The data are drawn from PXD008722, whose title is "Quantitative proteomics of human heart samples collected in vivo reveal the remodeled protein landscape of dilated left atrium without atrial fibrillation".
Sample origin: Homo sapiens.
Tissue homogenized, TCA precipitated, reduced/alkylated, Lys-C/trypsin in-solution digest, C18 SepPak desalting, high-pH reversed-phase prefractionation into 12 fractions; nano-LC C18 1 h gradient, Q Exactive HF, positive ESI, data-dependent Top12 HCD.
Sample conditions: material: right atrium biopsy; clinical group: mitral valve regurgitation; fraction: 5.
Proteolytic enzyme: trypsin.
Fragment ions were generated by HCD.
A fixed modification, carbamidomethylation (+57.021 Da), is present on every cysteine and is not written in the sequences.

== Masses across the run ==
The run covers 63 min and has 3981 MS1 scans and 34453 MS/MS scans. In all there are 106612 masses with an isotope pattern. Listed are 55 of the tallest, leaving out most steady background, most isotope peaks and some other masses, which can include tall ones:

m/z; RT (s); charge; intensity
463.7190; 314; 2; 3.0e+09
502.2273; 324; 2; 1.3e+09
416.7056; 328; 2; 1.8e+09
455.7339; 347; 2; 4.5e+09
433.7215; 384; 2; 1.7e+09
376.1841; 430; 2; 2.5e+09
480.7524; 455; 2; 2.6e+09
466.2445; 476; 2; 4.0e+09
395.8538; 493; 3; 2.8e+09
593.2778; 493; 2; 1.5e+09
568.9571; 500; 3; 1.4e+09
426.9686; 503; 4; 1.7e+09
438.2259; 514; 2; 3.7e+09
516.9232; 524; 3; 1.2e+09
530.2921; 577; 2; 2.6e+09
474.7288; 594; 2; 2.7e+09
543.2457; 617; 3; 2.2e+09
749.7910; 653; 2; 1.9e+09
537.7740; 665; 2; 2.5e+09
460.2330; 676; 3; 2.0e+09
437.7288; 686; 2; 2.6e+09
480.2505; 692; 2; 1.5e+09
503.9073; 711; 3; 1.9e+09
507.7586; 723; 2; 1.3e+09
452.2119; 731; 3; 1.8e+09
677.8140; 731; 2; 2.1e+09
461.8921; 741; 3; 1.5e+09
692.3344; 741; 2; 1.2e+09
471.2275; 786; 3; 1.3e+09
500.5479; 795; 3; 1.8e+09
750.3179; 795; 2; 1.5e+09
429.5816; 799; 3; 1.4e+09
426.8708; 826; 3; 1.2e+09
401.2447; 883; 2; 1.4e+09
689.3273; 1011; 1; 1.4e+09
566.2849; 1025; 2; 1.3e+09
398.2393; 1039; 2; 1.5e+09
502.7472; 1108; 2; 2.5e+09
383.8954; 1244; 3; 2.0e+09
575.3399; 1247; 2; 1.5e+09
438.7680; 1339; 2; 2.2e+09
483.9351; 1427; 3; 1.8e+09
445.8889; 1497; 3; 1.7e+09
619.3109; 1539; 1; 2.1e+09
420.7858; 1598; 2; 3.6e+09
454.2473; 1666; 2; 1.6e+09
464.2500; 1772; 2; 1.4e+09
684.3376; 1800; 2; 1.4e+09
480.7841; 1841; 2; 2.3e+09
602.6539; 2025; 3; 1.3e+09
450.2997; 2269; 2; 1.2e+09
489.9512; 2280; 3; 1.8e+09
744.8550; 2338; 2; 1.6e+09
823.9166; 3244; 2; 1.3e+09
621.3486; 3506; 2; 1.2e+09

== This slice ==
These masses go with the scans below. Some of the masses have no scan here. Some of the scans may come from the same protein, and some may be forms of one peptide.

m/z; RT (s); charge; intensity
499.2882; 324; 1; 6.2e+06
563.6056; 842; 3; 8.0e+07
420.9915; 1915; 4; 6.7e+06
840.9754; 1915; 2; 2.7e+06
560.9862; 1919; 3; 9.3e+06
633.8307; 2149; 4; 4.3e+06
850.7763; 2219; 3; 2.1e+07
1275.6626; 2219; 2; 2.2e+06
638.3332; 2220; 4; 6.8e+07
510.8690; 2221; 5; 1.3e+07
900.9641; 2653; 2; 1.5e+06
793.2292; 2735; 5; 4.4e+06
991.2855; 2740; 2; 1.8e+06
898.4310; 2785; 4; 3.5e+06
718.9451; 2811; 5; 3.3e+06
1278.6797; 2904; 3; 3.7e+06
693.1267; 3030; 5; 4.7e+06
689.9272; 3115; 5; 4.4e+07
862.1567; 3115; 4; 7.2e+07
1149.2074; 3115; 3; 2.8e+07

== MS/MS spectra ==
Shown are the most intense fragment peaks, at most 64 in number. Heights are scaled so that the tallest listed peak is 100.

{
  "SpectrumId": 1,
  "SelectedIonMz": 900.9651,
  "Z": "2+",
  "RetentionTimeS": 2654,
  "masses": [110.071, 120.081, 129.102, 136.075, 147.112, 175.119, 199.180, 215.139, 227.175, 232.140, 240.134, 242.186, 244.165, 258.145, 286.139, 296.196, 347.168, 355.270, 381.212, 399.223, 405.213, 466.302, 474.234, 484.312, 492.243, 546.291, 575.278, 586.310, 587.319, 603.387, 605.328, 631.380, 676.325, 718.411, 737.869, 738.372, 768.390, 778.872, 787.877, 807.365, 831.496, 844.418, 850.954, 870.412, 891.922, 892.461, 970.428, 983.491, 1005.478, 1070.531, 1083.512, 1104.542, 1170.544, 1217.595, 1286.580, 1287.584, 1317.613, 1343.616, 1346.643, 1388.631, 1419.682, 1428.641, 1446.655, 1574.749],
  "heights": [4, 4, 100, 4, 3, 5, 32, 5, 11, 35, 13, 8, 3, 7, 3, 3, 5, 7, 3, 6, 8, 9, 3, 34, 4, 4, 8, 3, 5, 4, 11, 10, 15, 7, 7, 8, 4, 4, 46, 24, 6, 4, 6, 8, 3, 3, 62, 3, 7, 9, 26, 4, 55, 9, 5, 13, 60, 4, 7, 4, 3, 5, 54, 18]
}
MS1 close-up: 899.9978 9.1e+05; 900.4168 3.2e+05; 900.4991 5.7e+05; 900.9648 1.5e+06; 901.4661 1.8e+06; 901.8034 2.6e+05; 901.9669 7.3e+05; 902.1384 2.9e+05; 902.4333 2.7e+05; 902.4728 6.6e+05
Fragment annotation: 175.12: y1 +R | 232.14: y2 +G | 347.17: y3 +D | 575.28: y4 +K[Succinyl] | 676.33: y5 +T | 807.37: y6 +M | 970.43: y7 +Y | 1083.51: y8 +I | 1170.54: y9 +S | 1317.61: y10 +F | 1446.66: y11 +E | 1574.75: y12 +K | 787.88: y12++ | 844.42: y13++ +I | 227.18: b2 +LI | 355.27: b3 +K | 484.31: b4 +E | 631.38: b5 +F | 718.41: b6 +S | 831.50: b7 +I | 1428.64: y11-H2O | 778.87: y12-H2O++ | 466.30: b4-H2O | 199.18: a2 | 603.39: a5 | 240.13: int KE-H2O | 242.19: int IK | 258.15: int KE | 405.21: int KEF | 492.24: int KEFS | 120.08: F immonium | 136.08: Y immonium
Proposed peptide: LIKEFSIYMTK[Succinyl]DGR 90%

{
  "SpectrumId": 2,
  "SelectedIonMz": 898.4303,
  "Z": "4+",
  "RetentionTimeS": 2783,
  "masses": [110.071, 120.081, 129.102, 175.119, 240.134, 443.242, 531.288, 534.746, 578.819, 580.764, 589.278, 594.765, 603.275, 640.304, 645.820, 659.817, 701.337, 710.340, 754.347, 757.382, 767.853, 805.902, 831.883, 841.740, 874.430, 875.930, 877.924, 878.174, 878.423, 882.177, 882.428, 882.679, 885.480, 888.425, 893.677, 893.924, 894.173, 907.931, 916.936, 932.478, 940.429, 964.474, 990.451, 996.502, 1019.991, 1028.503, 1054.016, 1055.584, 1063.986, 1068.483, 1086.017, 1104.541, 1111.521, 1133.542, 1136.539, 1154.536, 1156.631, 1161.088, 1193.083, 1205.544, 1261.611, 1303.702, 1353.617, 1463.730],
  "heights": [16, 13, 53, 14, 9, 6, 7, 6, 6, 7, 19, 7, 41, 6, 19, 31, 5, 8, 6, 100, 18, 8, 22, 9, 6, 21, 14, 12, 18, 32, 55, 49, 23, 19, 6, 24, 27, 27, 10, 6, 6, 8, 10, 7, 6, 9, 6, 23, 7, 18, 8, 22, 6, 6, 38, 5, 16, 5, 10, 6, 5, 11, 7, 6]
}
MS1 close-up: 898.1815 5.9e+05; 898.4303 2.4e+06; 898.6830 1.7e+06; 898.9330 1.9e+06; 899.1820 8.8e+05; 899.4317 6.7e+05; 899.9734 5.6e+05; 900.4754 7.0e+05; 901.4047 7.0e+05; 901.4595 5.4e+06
Fragment annotation: 175.12: y1 +R | 531.29: y4 +QVE | 757.38: y6 +PE | 885.48: y7 +K | 443.24: y7++ | 1055.58: y9 +GL | 1156.63: y10 +T | 578.82: y10++ | 1303.70: y11 +F | 1463.73: y12 +C | 805.90: y13++ +F | 907.93: y15++ +GM[Oxidation] | 964.47: y16++ +I | 1028.50: y17++ +Q | 1086.02: y18++ +D | 1136.54: y19++ +T | 1193.08: y20++ +I | 1261.61: y21++ +H | 1111.52: y28+++ | 1154.54: y29+++ +E | 640.30: b6 | 754.35: b7 +N | 940.43: b8 +W | 1068.48: b9 +Q | 534.75: b9++ | 1205.54: b10 +H | 603.28: b10++ | 659.82: b11++ +I | 710.34: b12++ +T | 767.85: b13++ +D | 831.88: b14++ +Q | 888.43: b15++ +I | 916.94: b16++ +G | 990.45: b17++ +M[Oxidation] | 1063.99: b18++ +F | 875.93: y15-CH4SO++ | 932.48: y16-CH4SO++ | 996.50: y17-CH4SO++ | 1019.99: y17-NH3++ | 1054.02: y18-CH4SO++ | 1104.54: y19-CH4SO++ | 1161.09: y20-CH4SO++ | 240.13: b2-H2O | 594.77: b10-NH3++ | 701.34: b12-H2O++ | 882.18: p-CH4SO++++ | 893.68: p-H2O++++ | 893.92: p-NH3++++ | 110.07: H immonium | 120.08: F immonium | 882.43: p-CH4SO++++ isotope | 882.68: p-CH4SO++++ 2nd isotope | 894.17: p-NH3++++ isotope
Proposed peptide: KEGSTHNWQHITDQIGM[Oxidation]FCFTGLKPEQVER via the M+1 peak 99%

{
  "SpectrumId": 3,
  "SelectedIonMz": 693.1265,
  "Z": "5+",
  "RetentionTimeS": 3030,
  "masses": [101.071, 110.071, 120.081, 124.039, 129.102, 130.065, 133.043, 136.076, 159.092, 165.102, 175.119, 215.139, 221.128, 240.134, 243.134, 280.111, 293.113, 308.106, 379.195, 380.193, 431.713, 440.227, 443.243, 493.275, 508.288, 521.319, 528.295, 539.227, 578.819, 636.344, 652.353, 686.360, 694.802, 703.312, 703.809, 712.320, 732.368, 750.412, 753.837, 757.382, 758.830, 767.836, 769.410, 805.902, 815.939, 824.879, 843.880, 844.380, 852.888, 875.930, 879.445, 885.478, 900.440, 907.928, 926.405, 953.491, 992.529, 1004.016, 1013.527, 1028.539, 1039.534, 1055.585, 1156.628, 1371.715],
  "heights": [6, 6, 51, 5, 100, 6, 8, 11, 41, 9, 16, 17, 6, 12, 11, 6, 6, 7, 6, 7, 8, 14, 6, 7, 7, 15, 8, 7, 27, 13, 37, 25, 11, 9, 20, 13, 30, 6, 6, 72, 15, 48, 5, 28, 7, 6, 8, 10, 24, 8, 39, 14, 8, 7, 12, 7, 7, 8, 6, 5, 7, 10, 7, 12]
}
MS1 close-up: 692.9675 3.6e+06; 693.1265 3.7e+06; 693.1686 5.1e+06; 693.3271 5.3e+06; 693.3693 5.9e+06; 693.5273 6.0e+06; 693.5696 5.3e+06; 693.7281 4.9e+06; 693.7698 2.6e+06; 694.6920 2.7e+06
Fragment annotation: 175.12: y1 +R | 757.38: y6 | 379.20: y6++ | 885.48: y7 +K | 443.24: y7++ | 1055.59: y9 +GL | 528.30: y9++ | 1156.63: y10 +T | 578.82: y10++ | 652.35: y11++ +F | 732.37: y12++ +C | 805.90: y13++ +F | 907.93: y15++ +GM[Oxidation] | 539.23: b9++ | 703.81: b12++ +ITD | 767.84: b13++ +Q | 852.89: b15++ +IG | 926.41: b16++ +M[Oxidation] | 875.93: y15-CH4SO++ | 694.80: b12-H2O++ | 758.83: b13-H2O++ | 843.88: b15-H2O++ | 844.38: b15-NH3++ | 215.14: int IT | 280.11: int FC-CO | 308.11: int FC | 101.07: Q immonium | 110.07: H immonium | 120.08: F immonium | 133.04: C(cam) immonium | 159.09: W immonium
Proposed peptide: EGSTHNWQHITDQIGM[Oxidation]FCFTGLKPEQVER 90%

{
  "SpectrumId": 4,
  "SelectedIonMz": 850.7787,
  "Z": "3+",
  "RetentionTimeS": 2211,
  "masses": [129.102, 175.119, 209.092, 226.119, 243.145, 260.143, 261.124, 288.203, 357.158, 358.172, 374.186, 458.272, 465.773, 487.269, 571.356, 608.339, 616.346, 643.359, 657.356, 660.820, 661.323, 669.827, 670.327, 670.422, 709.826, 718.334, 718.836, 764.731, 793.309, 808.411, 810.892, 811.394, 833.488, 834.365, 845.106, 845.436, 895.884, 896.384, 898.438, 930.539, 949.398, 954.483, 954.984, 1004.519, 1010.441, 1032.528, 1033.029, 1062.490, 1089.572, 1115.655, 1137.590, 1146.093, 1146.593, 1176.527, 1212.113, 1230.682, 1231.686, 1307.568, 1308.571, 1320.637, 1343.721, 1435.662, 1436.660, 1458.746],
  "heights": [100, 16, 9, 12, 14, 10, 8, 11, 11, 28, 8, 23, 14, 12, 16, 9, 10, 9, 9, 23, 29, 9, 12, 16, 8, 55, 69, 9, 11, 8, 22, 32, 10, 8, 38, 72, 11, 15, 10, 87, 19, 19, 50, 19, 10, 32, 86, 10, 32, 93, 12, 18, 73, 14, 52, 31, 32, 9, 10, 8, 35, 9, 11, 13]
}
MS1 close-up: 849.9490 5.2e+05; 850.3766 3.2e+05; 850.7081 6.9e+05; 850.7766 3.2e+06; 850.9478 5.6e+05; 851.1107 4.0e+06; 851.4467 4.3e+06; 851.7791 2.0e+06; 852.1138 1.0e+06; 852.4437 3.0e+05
Fragment annotation: 175.12: y1 +R | 458.27: y4 +PSV | 571.36: y5 +L | 670.42: y6 +V | 833.49: y7 +Y | 930.54: y8 +P | 465.77: y8++ | 1115.66: y10 +GK | 1230.68: y11 +N[Deamidated] | 954.48: y17++ | 1032.53: y19++ +GV | 1146.09: y21++ +NL | 260.14: b2 +KM | 374.19: b3 +N | 487.27: b4 +L | 643.36: b6 +GV | 1320.64: b12 | 660.82: b12++ | 1435.66: b13 +N[Deamidated] | 718.33: b13++ | 810.89: b15++ +GK | 357.16: b3-NH3 | 709.83: b13-NH3++ | 845.11: p-NH3+++ | 657.36: int PYVLPS | 661.32: b12++ isotope | 718.84: b13++ isotope | 811.39: b15++ isotope | 845.44: p-NH3+++ isotope | 1231.69: y11 isotope | 1436.66: b13 isotope
Proposed peptide: KMNLGVGAYRDDN[Deamidated]GKPYVLPSVR 99%

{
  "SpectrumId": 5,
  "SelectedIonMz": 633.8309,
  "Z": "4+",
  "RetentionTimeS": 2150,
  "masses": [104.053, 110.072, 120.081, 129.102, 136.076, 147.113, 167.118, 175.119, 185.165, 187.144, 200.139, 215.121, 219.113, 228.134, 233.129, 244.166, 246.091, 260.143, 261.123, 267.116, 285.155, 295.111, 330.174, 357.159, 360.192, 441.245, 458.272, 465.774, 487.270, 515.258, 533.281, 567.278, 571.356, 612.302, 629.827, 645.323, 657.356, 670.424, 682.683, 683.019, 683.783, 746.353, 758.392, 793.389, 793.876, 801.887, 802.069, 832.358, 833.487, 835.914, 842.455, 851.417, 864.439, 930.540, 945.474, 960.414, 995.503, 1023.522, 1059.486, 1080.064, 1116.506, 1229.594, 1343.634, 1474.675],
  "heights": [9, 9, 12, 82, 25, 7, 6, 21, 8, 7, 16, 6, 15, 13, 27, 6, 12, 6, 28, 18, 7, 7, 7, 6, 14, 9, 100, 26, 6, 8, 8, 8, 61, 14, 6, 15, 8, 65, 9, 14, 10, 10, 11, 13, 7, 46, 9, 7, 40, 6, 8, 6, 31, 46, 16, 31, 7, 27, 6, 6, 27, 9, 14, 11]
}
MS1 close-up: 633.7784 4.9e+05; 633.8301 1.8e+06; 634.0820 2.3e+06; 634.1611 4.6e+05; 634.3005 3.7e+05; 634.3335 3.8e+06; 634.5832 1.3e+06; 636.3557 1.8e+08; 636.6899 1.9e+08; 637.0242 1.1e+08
Fragment annotation: 175.12: y1 +R | 458.27: y4 +PSV | 571.36: y5 +L | 670.42: y6 +V | 833.49: y7 +Y | 930.54: y8 +P | 465.77: y8++ | 945.47: y17++ | 1023.52: y19++ +GV | 682.68: y19+++ | 1080.06: y20++ +L | 758.39: y21+++ +N | 802.07: y22+++ +M | 260.14: b2 +KM | 487.27: b4 +NL | 1474.68: b14 | 801.89: b15++ +K | 567.28: b16+++ +P | 441.25: y4-NH3 | 357.16: b3-NH3 | 200.14: int NL-CO | 228.13: int NL | 233.13: int PY-CO | 246.09: int MN | 261.12: int PY | 285.16: int NLG | 360.19: int PYV | 657.36: int PYVLPS | 104.05: M immonium | 136.08: Y immonium | 683.02: y19+++ isotope
Proposed peptide: KMNLGVGAYRDDN[Ammonia-loss]GKPYVLPSVR 40%

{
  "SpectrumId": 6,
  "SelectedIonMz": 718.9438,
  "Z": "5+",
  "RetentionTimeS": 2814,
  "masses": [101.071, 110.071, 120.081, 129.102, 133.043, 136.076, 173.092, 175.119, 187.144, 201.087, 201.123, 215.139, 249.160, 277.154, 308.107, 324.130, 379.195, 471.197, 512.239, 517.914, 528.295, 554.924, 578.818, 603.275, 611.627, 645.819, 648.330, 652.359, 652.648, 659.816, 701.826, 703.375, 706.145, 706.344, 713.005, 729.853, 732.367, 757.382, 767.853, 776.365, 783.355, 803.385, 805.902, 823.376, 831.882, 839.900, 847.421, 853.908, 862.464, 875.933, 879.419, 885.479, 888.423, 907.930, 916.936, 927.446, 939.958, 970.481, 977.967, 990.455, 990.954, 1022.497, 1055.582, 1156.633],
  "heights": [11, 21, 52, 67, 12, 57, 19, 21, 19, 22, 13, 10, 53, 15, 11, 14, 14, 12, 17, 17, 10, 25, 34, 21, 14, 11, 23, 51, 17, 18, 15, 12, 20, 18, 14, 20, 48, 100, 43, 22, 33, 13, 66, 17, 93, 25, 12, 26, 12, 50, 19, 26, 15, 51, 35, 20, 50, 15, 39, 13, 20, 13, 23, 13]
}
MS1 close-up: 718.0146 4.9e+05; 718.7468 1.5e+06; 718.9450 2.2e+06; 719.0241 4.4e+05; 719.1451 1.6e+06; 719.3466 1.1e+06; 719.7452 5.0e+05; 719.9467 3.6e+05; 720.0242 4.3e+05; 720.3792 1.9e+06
Fragment annotation: 175.12: y1 +R | 757.38: y6 | 379.20: y6++ | 885.48: y7 +K | 1055.58: y9 +GL | 528.30: y9++ | 1156.63: y10 +T | 578.82: y10++ | 652.36: y11++ +F | 732.37: y12++ +C | 805.90: y13++ +F | 879.42: y14++ +M[Oxidation] | 907.93: y15++ +G | 603.28: b10++ | 659.82: b11++ +I | 767.85: b13++ +TD | 512.24: b13+++ | 831.88: b14++ +Q | 554.92: b14+++ | 888.42: b15++ +I | 916.94: b16++ +G | 611.63: b16+++ | 990.46: b17++ +M[Oxidation] | 847.42: y14-CH4SO++ | 875.93: y15-CH4SO++ | 701.83: b12-NH3++ | 823.38: b14-NH3++ | 187.14: int IT-CO | 215.14: int IT | 308.11: int FC | 101.07: Q immonium | 110.07: H immonium | 120.08: F immonium | 133.04: C(cam) immonium | 990.95: b17++ isotope
Proposed peptide: KEGSTHNWQHITDQIGM[Oxidation]FCFTGLKPEQVER via the M+1 peak 90%

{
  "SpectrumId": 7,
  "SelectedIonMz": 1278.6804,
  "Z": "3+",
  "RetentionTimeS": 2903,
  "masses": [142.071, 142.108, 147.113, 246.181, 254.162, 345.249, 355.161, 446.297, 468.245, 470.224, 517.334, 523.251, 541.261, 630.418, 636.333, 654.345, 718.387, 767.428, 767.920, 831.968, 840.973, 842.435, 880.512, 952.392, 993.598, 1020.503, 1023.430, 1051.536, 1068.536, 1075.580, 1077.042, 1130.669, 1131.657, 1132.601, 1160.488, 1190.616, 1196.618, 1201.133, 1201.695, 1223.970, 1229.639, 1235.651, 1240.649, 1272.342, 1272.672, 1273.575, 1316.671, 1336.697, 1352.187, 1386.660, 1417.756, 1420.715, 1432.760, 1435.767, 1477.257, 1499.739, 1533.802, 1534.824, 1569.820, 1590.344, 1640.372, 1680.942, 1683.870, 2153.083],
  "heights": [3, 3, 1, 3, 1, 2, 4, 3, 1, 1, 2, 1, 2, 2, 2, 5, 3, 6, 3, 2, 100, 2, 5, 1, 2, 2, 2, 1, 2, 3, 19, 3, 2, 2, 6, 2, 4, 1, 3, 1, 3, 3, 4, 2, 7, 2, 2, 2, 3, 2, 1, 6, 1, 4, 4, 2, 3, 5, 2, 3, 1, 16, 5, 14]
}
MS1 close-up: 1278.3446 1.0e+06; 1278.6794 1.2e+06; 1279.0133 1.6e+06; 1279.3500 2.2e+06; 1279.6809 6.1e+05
Fragment annotation: 147.11: y1 +K | 246.18: y2 +V | 345.25: y3 +V | 446.30: y4 +T | 517.33: y5 +A | 630.42: y6 +I | 1680.94: y14 | 840.97: y14++ | 1075.58: y19++ | 1132.60: y20++ +N | 1201.13: y21++ +H | 1352.19: y24++ +ACA | 1420.72: y25++ +H | 1477.26: y26++ +L | 1533.80: y27++ +L | 1590.34: y28++ +L | 1240.65: y33+++ | 468.25: b4 | 654.35: b6 +SV | 767.43: b7 +L | 880.51: b8 +L | 993.60: b9 +L | 1201.70: b11 +HA | 1432.76: b13 +CA | 1569.82: b14 +H | 1683.87: b15 +N | 842.44: b15++ | 2153.08: b20 | 1077.04: b20++ | 1316.67: b24++ | 831.97: y14-H2O++ | 636.33: b6-H2O | 1068.54: b20-NH3++ | 1272.34: p-H2O+++ | 1272.67: p-NH3+++ | 254.16: int PR | 355.16: int PEQ | 470.22: int PTGVD | 541.26: int PEQSV
Proposed peptide: IPEQSVLLLHACAHNPTGVDPRPEQWKEIATVVK via the M+1 peak 98%

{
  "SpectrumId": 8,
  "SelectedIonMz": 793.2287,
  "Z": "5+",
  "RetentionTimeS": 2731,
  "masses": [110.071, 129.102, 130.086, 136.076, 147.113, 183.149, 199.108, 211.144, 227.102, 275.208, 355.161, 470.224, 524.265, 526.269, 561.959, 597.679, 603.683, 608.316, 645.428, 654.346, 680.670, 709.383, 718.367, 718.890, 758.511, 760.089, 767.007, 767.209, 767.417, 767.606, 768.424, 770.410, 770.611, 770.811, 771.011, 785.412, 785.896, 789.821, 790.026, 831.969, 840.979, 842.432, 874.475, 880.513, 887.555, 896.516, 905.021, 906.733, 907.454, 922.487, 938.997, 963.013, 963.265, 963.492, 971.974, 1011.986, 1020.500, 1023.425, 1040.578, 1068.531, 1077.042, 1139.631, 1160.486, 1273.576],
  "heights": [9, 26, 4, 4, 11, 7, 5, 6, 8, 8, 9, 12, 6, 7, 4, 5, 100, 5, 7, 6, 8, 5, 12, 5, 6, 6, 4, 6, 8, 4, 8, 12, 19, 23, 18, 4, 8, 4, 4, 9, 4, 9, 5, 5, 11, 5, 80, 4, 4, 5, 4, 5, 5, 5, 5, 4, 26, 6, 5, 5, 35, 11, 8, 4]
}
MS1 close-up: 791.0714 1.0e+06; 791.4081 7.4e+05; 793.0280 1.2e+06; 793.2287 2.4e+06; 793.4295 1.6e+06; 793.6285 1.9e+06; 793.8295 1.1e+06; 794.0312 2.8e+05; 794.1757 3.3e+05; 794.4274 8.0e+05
Fragment annotation: 147.11: y1 +K | 275.21: y2 +K | 645.43: y6 | 758.51: y7 +I | 887.56: y8 +E | 905.02: y15++ | 603.68: y15+++ | 1040.58: y18++ +GVD | 1139.63: y20++ +PT | 760.09: y20+++ | 770.41: y34^5 | 211.14: b2 +IP | 654.35: b6 | 880.51: b8 +LL | 785.41: b14++ | 842.43: b15++ +N | 561.96: b15+++ | 1077.04: b20++ | 718.37: b20+++ | 1068.53: b28+++ | 129.10: y1-H2O | 130.09: y1-NH3 | 896.52: y15-NH3++ | 183.15: a2 | 199.11: int PT | 227.10: int PE | 355.16: int PEQ | 470.22: int PTGVD | 608.32: int PRPEQ | 110.07: H immonium | 770.61: y34^5 isotope | 770.81: y34^5 2nd isotope | 771.01: y34^5 3rd isotope
Proposed peptide: IPEQSVLLLHACAHNPTGVDPRPEQWKEIATVVKK via the M+1 peak 90%

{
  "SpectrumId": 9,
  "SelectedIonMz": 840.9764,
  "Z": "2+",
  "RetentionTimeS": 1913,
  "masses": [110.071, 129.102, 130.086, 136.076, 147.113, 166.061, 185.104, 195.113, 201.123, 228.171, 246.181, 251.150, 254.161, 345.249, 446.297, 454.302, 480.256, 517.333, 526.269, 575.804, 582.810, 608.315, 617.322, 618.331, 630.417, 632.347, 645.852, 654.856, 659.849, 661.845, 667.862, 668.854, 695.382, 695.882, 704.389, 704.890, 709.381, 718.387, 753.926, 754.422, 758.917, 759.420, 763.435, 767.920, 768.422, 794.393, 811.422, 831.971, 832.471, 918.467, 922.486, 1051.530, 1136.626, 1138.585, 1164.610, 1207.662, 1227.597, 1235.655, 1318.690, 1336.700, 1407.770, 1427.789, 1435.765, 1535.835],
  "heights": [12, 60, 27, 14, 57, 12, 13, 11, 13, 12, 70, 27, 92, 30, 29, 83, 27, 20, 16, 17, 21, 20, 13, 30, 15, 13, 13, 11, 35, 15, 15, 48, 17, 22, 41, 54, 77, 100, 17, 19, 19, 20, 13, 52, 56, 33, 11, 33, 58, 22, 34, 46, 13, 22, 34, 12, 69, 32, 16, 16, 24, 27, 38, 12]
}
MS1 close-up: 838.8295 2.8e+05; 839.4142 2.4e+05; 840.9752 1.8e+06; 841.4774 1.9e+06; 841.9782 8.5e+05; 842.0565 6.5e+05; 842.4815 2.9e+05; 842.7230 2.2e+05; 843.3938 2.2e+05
Fragment annotation: 147.11: y1 +K | 246.18: y2 +V | 345.25: y3 +V | 446.30: y4 +T | 517.33: y5 +A | 630.42: y6 +I | 1427.79: y12 | 254.16: b2 +PR | 480.26: b4 +PE | 608.32: b5 +Q | 794.39: b6 +W | 922.49: b7 +K | 1051.53: b8 +E | 526.27: b8++ | 1164.61: b9 +I | 582.81: b9++ | 1235.66: b10 +A | 618.33: b10++ | 1336.70: b11 +T | 668.85: b11++ | 1435.77: b12 +V | 718.39: b12++ | 767.92: b13++ +V | 129.10: y1-H2O | 130.09: y1-NH3 | 228.17: y2-H2O | 1318.69: b11-H2O | 659.85: b11-H2O++ | 709.38: b12-H2O++ | 758.92: b13-H2O++ | 1136.63: a9 | 1207.66: a10 | 1407.77: a12 | 831.97: p-H2O++ | 201.12: int TV | 759.42: b13-H2O++ isotope | 768.42: b13++ isotope | 832.47: p-H2O++ isotope
Proposed peptide: PRPEQWKEIATVVK 99%

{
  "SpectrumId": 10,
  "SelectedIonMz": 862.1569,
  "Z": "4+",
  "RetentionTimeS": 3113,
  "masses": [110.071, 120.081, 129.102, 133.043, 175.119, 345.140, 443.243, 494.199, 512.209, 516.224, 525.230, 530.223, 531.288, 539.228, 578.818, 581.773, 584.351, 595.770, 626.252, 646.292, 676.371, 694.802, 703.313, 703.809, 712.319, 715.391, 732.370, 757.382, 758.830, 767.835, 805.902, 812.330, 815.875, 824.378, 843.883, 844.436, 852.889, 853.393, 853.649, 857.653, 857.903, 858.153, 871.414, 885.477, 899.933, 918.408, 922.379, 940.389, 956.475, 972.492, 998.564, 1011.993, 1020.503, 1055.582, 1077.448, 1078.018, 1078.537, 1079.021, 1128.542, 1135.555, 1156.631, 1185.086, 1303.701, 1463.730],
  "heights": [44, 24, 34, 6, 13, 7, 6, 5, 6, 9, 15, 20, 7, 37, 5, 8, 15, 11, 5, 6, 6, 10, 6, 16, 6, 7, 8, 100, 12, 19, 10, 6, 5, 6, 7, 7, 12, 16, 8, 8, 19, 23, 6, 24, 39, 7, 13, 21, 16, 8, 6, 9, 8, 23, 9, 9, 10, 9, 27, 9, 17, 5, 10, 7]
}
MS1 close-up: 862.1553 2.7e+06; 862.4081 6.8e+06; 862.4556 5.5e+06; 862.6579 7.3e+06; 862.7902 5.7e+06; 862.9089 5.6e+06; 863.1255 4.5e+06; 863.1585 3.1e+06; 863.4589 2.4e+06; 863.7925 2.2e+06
Against scan 3, the neutral mass is about 16.00 Da lighter. The peaks in common include scan 3's y6, y7, y7++, y9, y10, y10++, y12++ and y13++. Shifted by that mass, divided by the ion's charge: scan 3's b16++ to 918.41, y15++ to 899.93.
Fragment annotation: 175.12: y1 +R | 531.29: y4 +QVE | 757.38: y6 +PE | 885.48: y7 +K | 443.24: y7++ | 998.56: y8 +L | 1055.58: y9 +G | 1156.63: y10 +T | 578.82: y10++ | 1303.70: y11 +F | 1463.73: y12 +C | 732.37: y12++ | 805.90: y13++ +F | 871.41: y14++ +M | 899.93: y15++ +G | 956.48: y16++ +I | 1020.50: y17++ +Q | 1078.02: y18++ +D | 1128.54: y19++ +T | 1185.09: y20++ +I | 512.21: b5 | 626.25: b6 +N | 812.33: b7 +W | 940.39: b8 +Q | 1077.45: b9 +H | 539.23: b9++ | 595.77: b10++ +I | 646.29: b11++ +T | 703.81: b12++ +D | 767.84: b13++ +Q | 824.38: b14++ +I | 852.89: b15++ +G | 918.41: b16++ +M | 1011.99: y17-NH3++ | 494.20: b5-H2O | 922.38: b8-H2O | 530.22: b9-H2O++ | 694.80: b12-H2O++ | 758.83: b13-H2O++ | 843.88: b15-H2O++ | 857.65: p-H2O++++ | 857.90: p-NH3++++ | 345.14: int TDQ | 110.07: H immonium | 120.08: F immonium | 133.04: C(cam) immonium | 853.39: b15++ isotope | 858.15: p-NH3++++ isotope
Proposed peptide: EGSTHNWQHITDQIGMFCFTGLKPEQVER 99%
Probably mixed in: KPKPNPNLLFSDVYQEMPAQLR [z=3] - 584.35: y5 | 715.39: y6 | 844.44: y7 | 972.49: y8 | 1135.56: y9

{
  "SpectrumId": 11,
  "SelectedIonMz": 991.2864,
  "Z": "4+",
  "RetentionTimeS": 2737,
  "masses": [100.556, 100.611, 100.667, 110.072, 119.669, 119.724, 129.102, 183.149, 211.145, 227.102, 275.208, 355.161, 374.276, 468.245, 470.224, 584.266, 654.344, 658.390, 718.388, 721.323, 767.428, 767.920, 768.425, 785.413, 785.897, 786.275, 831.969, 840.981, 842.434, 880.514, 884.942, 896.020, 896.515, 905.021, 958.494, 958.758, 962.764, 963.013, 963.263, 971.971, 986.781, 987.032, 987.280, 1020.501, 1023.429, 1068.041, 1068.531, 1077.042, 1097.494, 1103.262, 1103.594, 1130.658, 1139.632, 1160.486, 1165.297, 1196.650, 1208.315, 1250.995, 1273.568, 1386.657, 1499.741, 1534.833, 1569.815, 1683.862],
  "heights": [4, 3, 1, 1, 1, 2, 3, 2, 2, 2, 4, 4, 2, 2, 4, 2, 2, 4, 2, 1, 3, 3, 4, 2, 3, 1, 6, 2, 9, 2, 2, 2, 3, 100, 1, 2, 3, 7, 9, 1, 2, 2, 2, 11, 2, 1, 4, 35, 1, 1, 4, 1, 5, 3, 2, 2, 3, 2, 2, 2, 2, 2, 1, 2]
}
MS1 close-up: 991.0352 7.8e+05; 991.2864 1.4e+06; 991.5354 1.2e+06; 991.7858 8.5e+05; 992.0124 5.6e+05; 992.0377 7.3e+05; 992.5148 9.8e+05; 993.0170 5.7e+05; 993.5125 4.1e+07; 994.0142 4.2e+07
Fragment annotation: 275.21: y2 +KK | 374.28: y3 +V | 905.02: y15++ | 1139.63: y20++ | 1196.65: y21++ +N | 1103.26: y29+++ | 1165.30: y31+++ +SV | 1251.00: y33+++ +EQ | 962.76: y34++++ +P | 211.15: b2 +IP | 468.25: b4 +EQ | 654.34: b6 +SV | 767.43: b7 +L | 880.51: b8 +L | 1130.66: b10 +LH | 1569.82: b14 | 785.41: b14++ | 1683.86: b15 +N | 842.43: b15++ | 1077.04: b20++ | 1068.53: b28+++ | 129.10: y1-H2O | 896.02: y15-H2O++ | 896.52: y15-NH3++ | 1068.04: b20-H2O++ | 183.15: a2 | 986.78: p-NH3++++ | 227.10: int PE | 355.16: int PEQ | 470.22: int PTGVD | 110.07: H immonium | 768.43: b7 isotope | 963.01: y34++++ isotope | 963.26: y34++++ 2nd isotope | 987.03: p-NH3++++ isotope | 987.28: p-NH3++++ 2nd isotope | 1103.59: y29+++ isotope
Proposed peptide: IPEQSVLLLHACAHNPTGVDPRPEQWKEIATVVKK via the M+1 peak 90%

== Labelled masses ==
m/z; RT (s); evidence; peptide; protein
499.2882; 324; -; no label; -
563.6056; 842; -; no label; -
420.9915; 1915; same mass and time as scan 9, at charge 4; PRPEQWKEIATVVK; GOT2
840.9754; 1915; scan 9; PRPEQWKEIATVVK; GOT2
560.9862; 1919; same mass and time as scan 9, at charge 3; PRPEQWKEIATVVK; GOT2
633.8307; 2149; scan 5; KMNLGVGAYRDDN[Ammonia-loss]GKPYVLPSVR (only a guess); GOT2, if the peptide is right
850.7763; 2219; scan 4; KMNLGVGAYRDDN[Deamidated]GKPYVLPSVR; GOT2
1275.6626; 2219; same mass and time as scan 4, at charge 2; KMNLGVGAYRDDN[Deamidated]GKPYVLPSVR; GOT2
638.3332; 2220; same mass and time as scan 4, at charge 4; KMNLGVGAYRDDN[Deamidated]GKPYVLPSVR; GOT2
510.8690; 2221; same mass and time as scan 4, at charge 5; KMNLGVGAYRDDN[Deamidated]GKPYVLPSVR; GOT2
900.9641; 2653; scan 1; LIKEFSIYMTK[Succinyl]DGR; GOT2
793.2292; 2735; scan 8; IPEQSVLLLHACAHNPTGVDPRPEQWKEIATVVKK via the M+1 peak; GOT2
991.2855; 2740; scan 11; IPEQSVLLLHACAHNPTGVDPRPEQWKEIATVVKK via the M+1 peak; GOT2
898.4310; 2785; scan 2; KEGSTHNWQHITDQIGM[Oxidation]FCFTGLKPEQVER via the M+1 peak; GOT2
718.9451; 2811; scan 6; KEGSTHNWQHITDQIGM[Oxidation]FCFTGLKPEQVER via the M+1 peak; GOT2
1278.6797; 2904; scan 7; IPEQSVLLLHACAHNPTGVDPRPEQWKEIATVVK via the M+1 peak; GOT2
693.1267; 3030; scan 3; EGSTHNWQHITDQIGM[Oxidation]FCFTGLKPEQVER; GOT2
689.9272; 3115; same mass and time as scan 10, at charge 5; EGSTHNWQHITDQIGMFCFTGLKPEQVER; GOT2
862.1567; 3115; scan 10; EGSTHNWQHITDQIGMFCFTGLKPEQVER; GOT2
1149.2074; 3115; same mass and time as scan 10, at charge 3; EGSTHNWQHITDQIGMFCFTGLKPEQVER; GOT2

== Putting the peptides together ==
- Scans 1, 2, 3, 4, 6, 7, 8, 9, 10 and 11: 7 peptides of Aspartate aminotransferase, mitochondrial (GOT2, P00505). These scans cover residues 59-81, 201-235 and 364-407 of its 430 residues. Scan 5 may belong here too.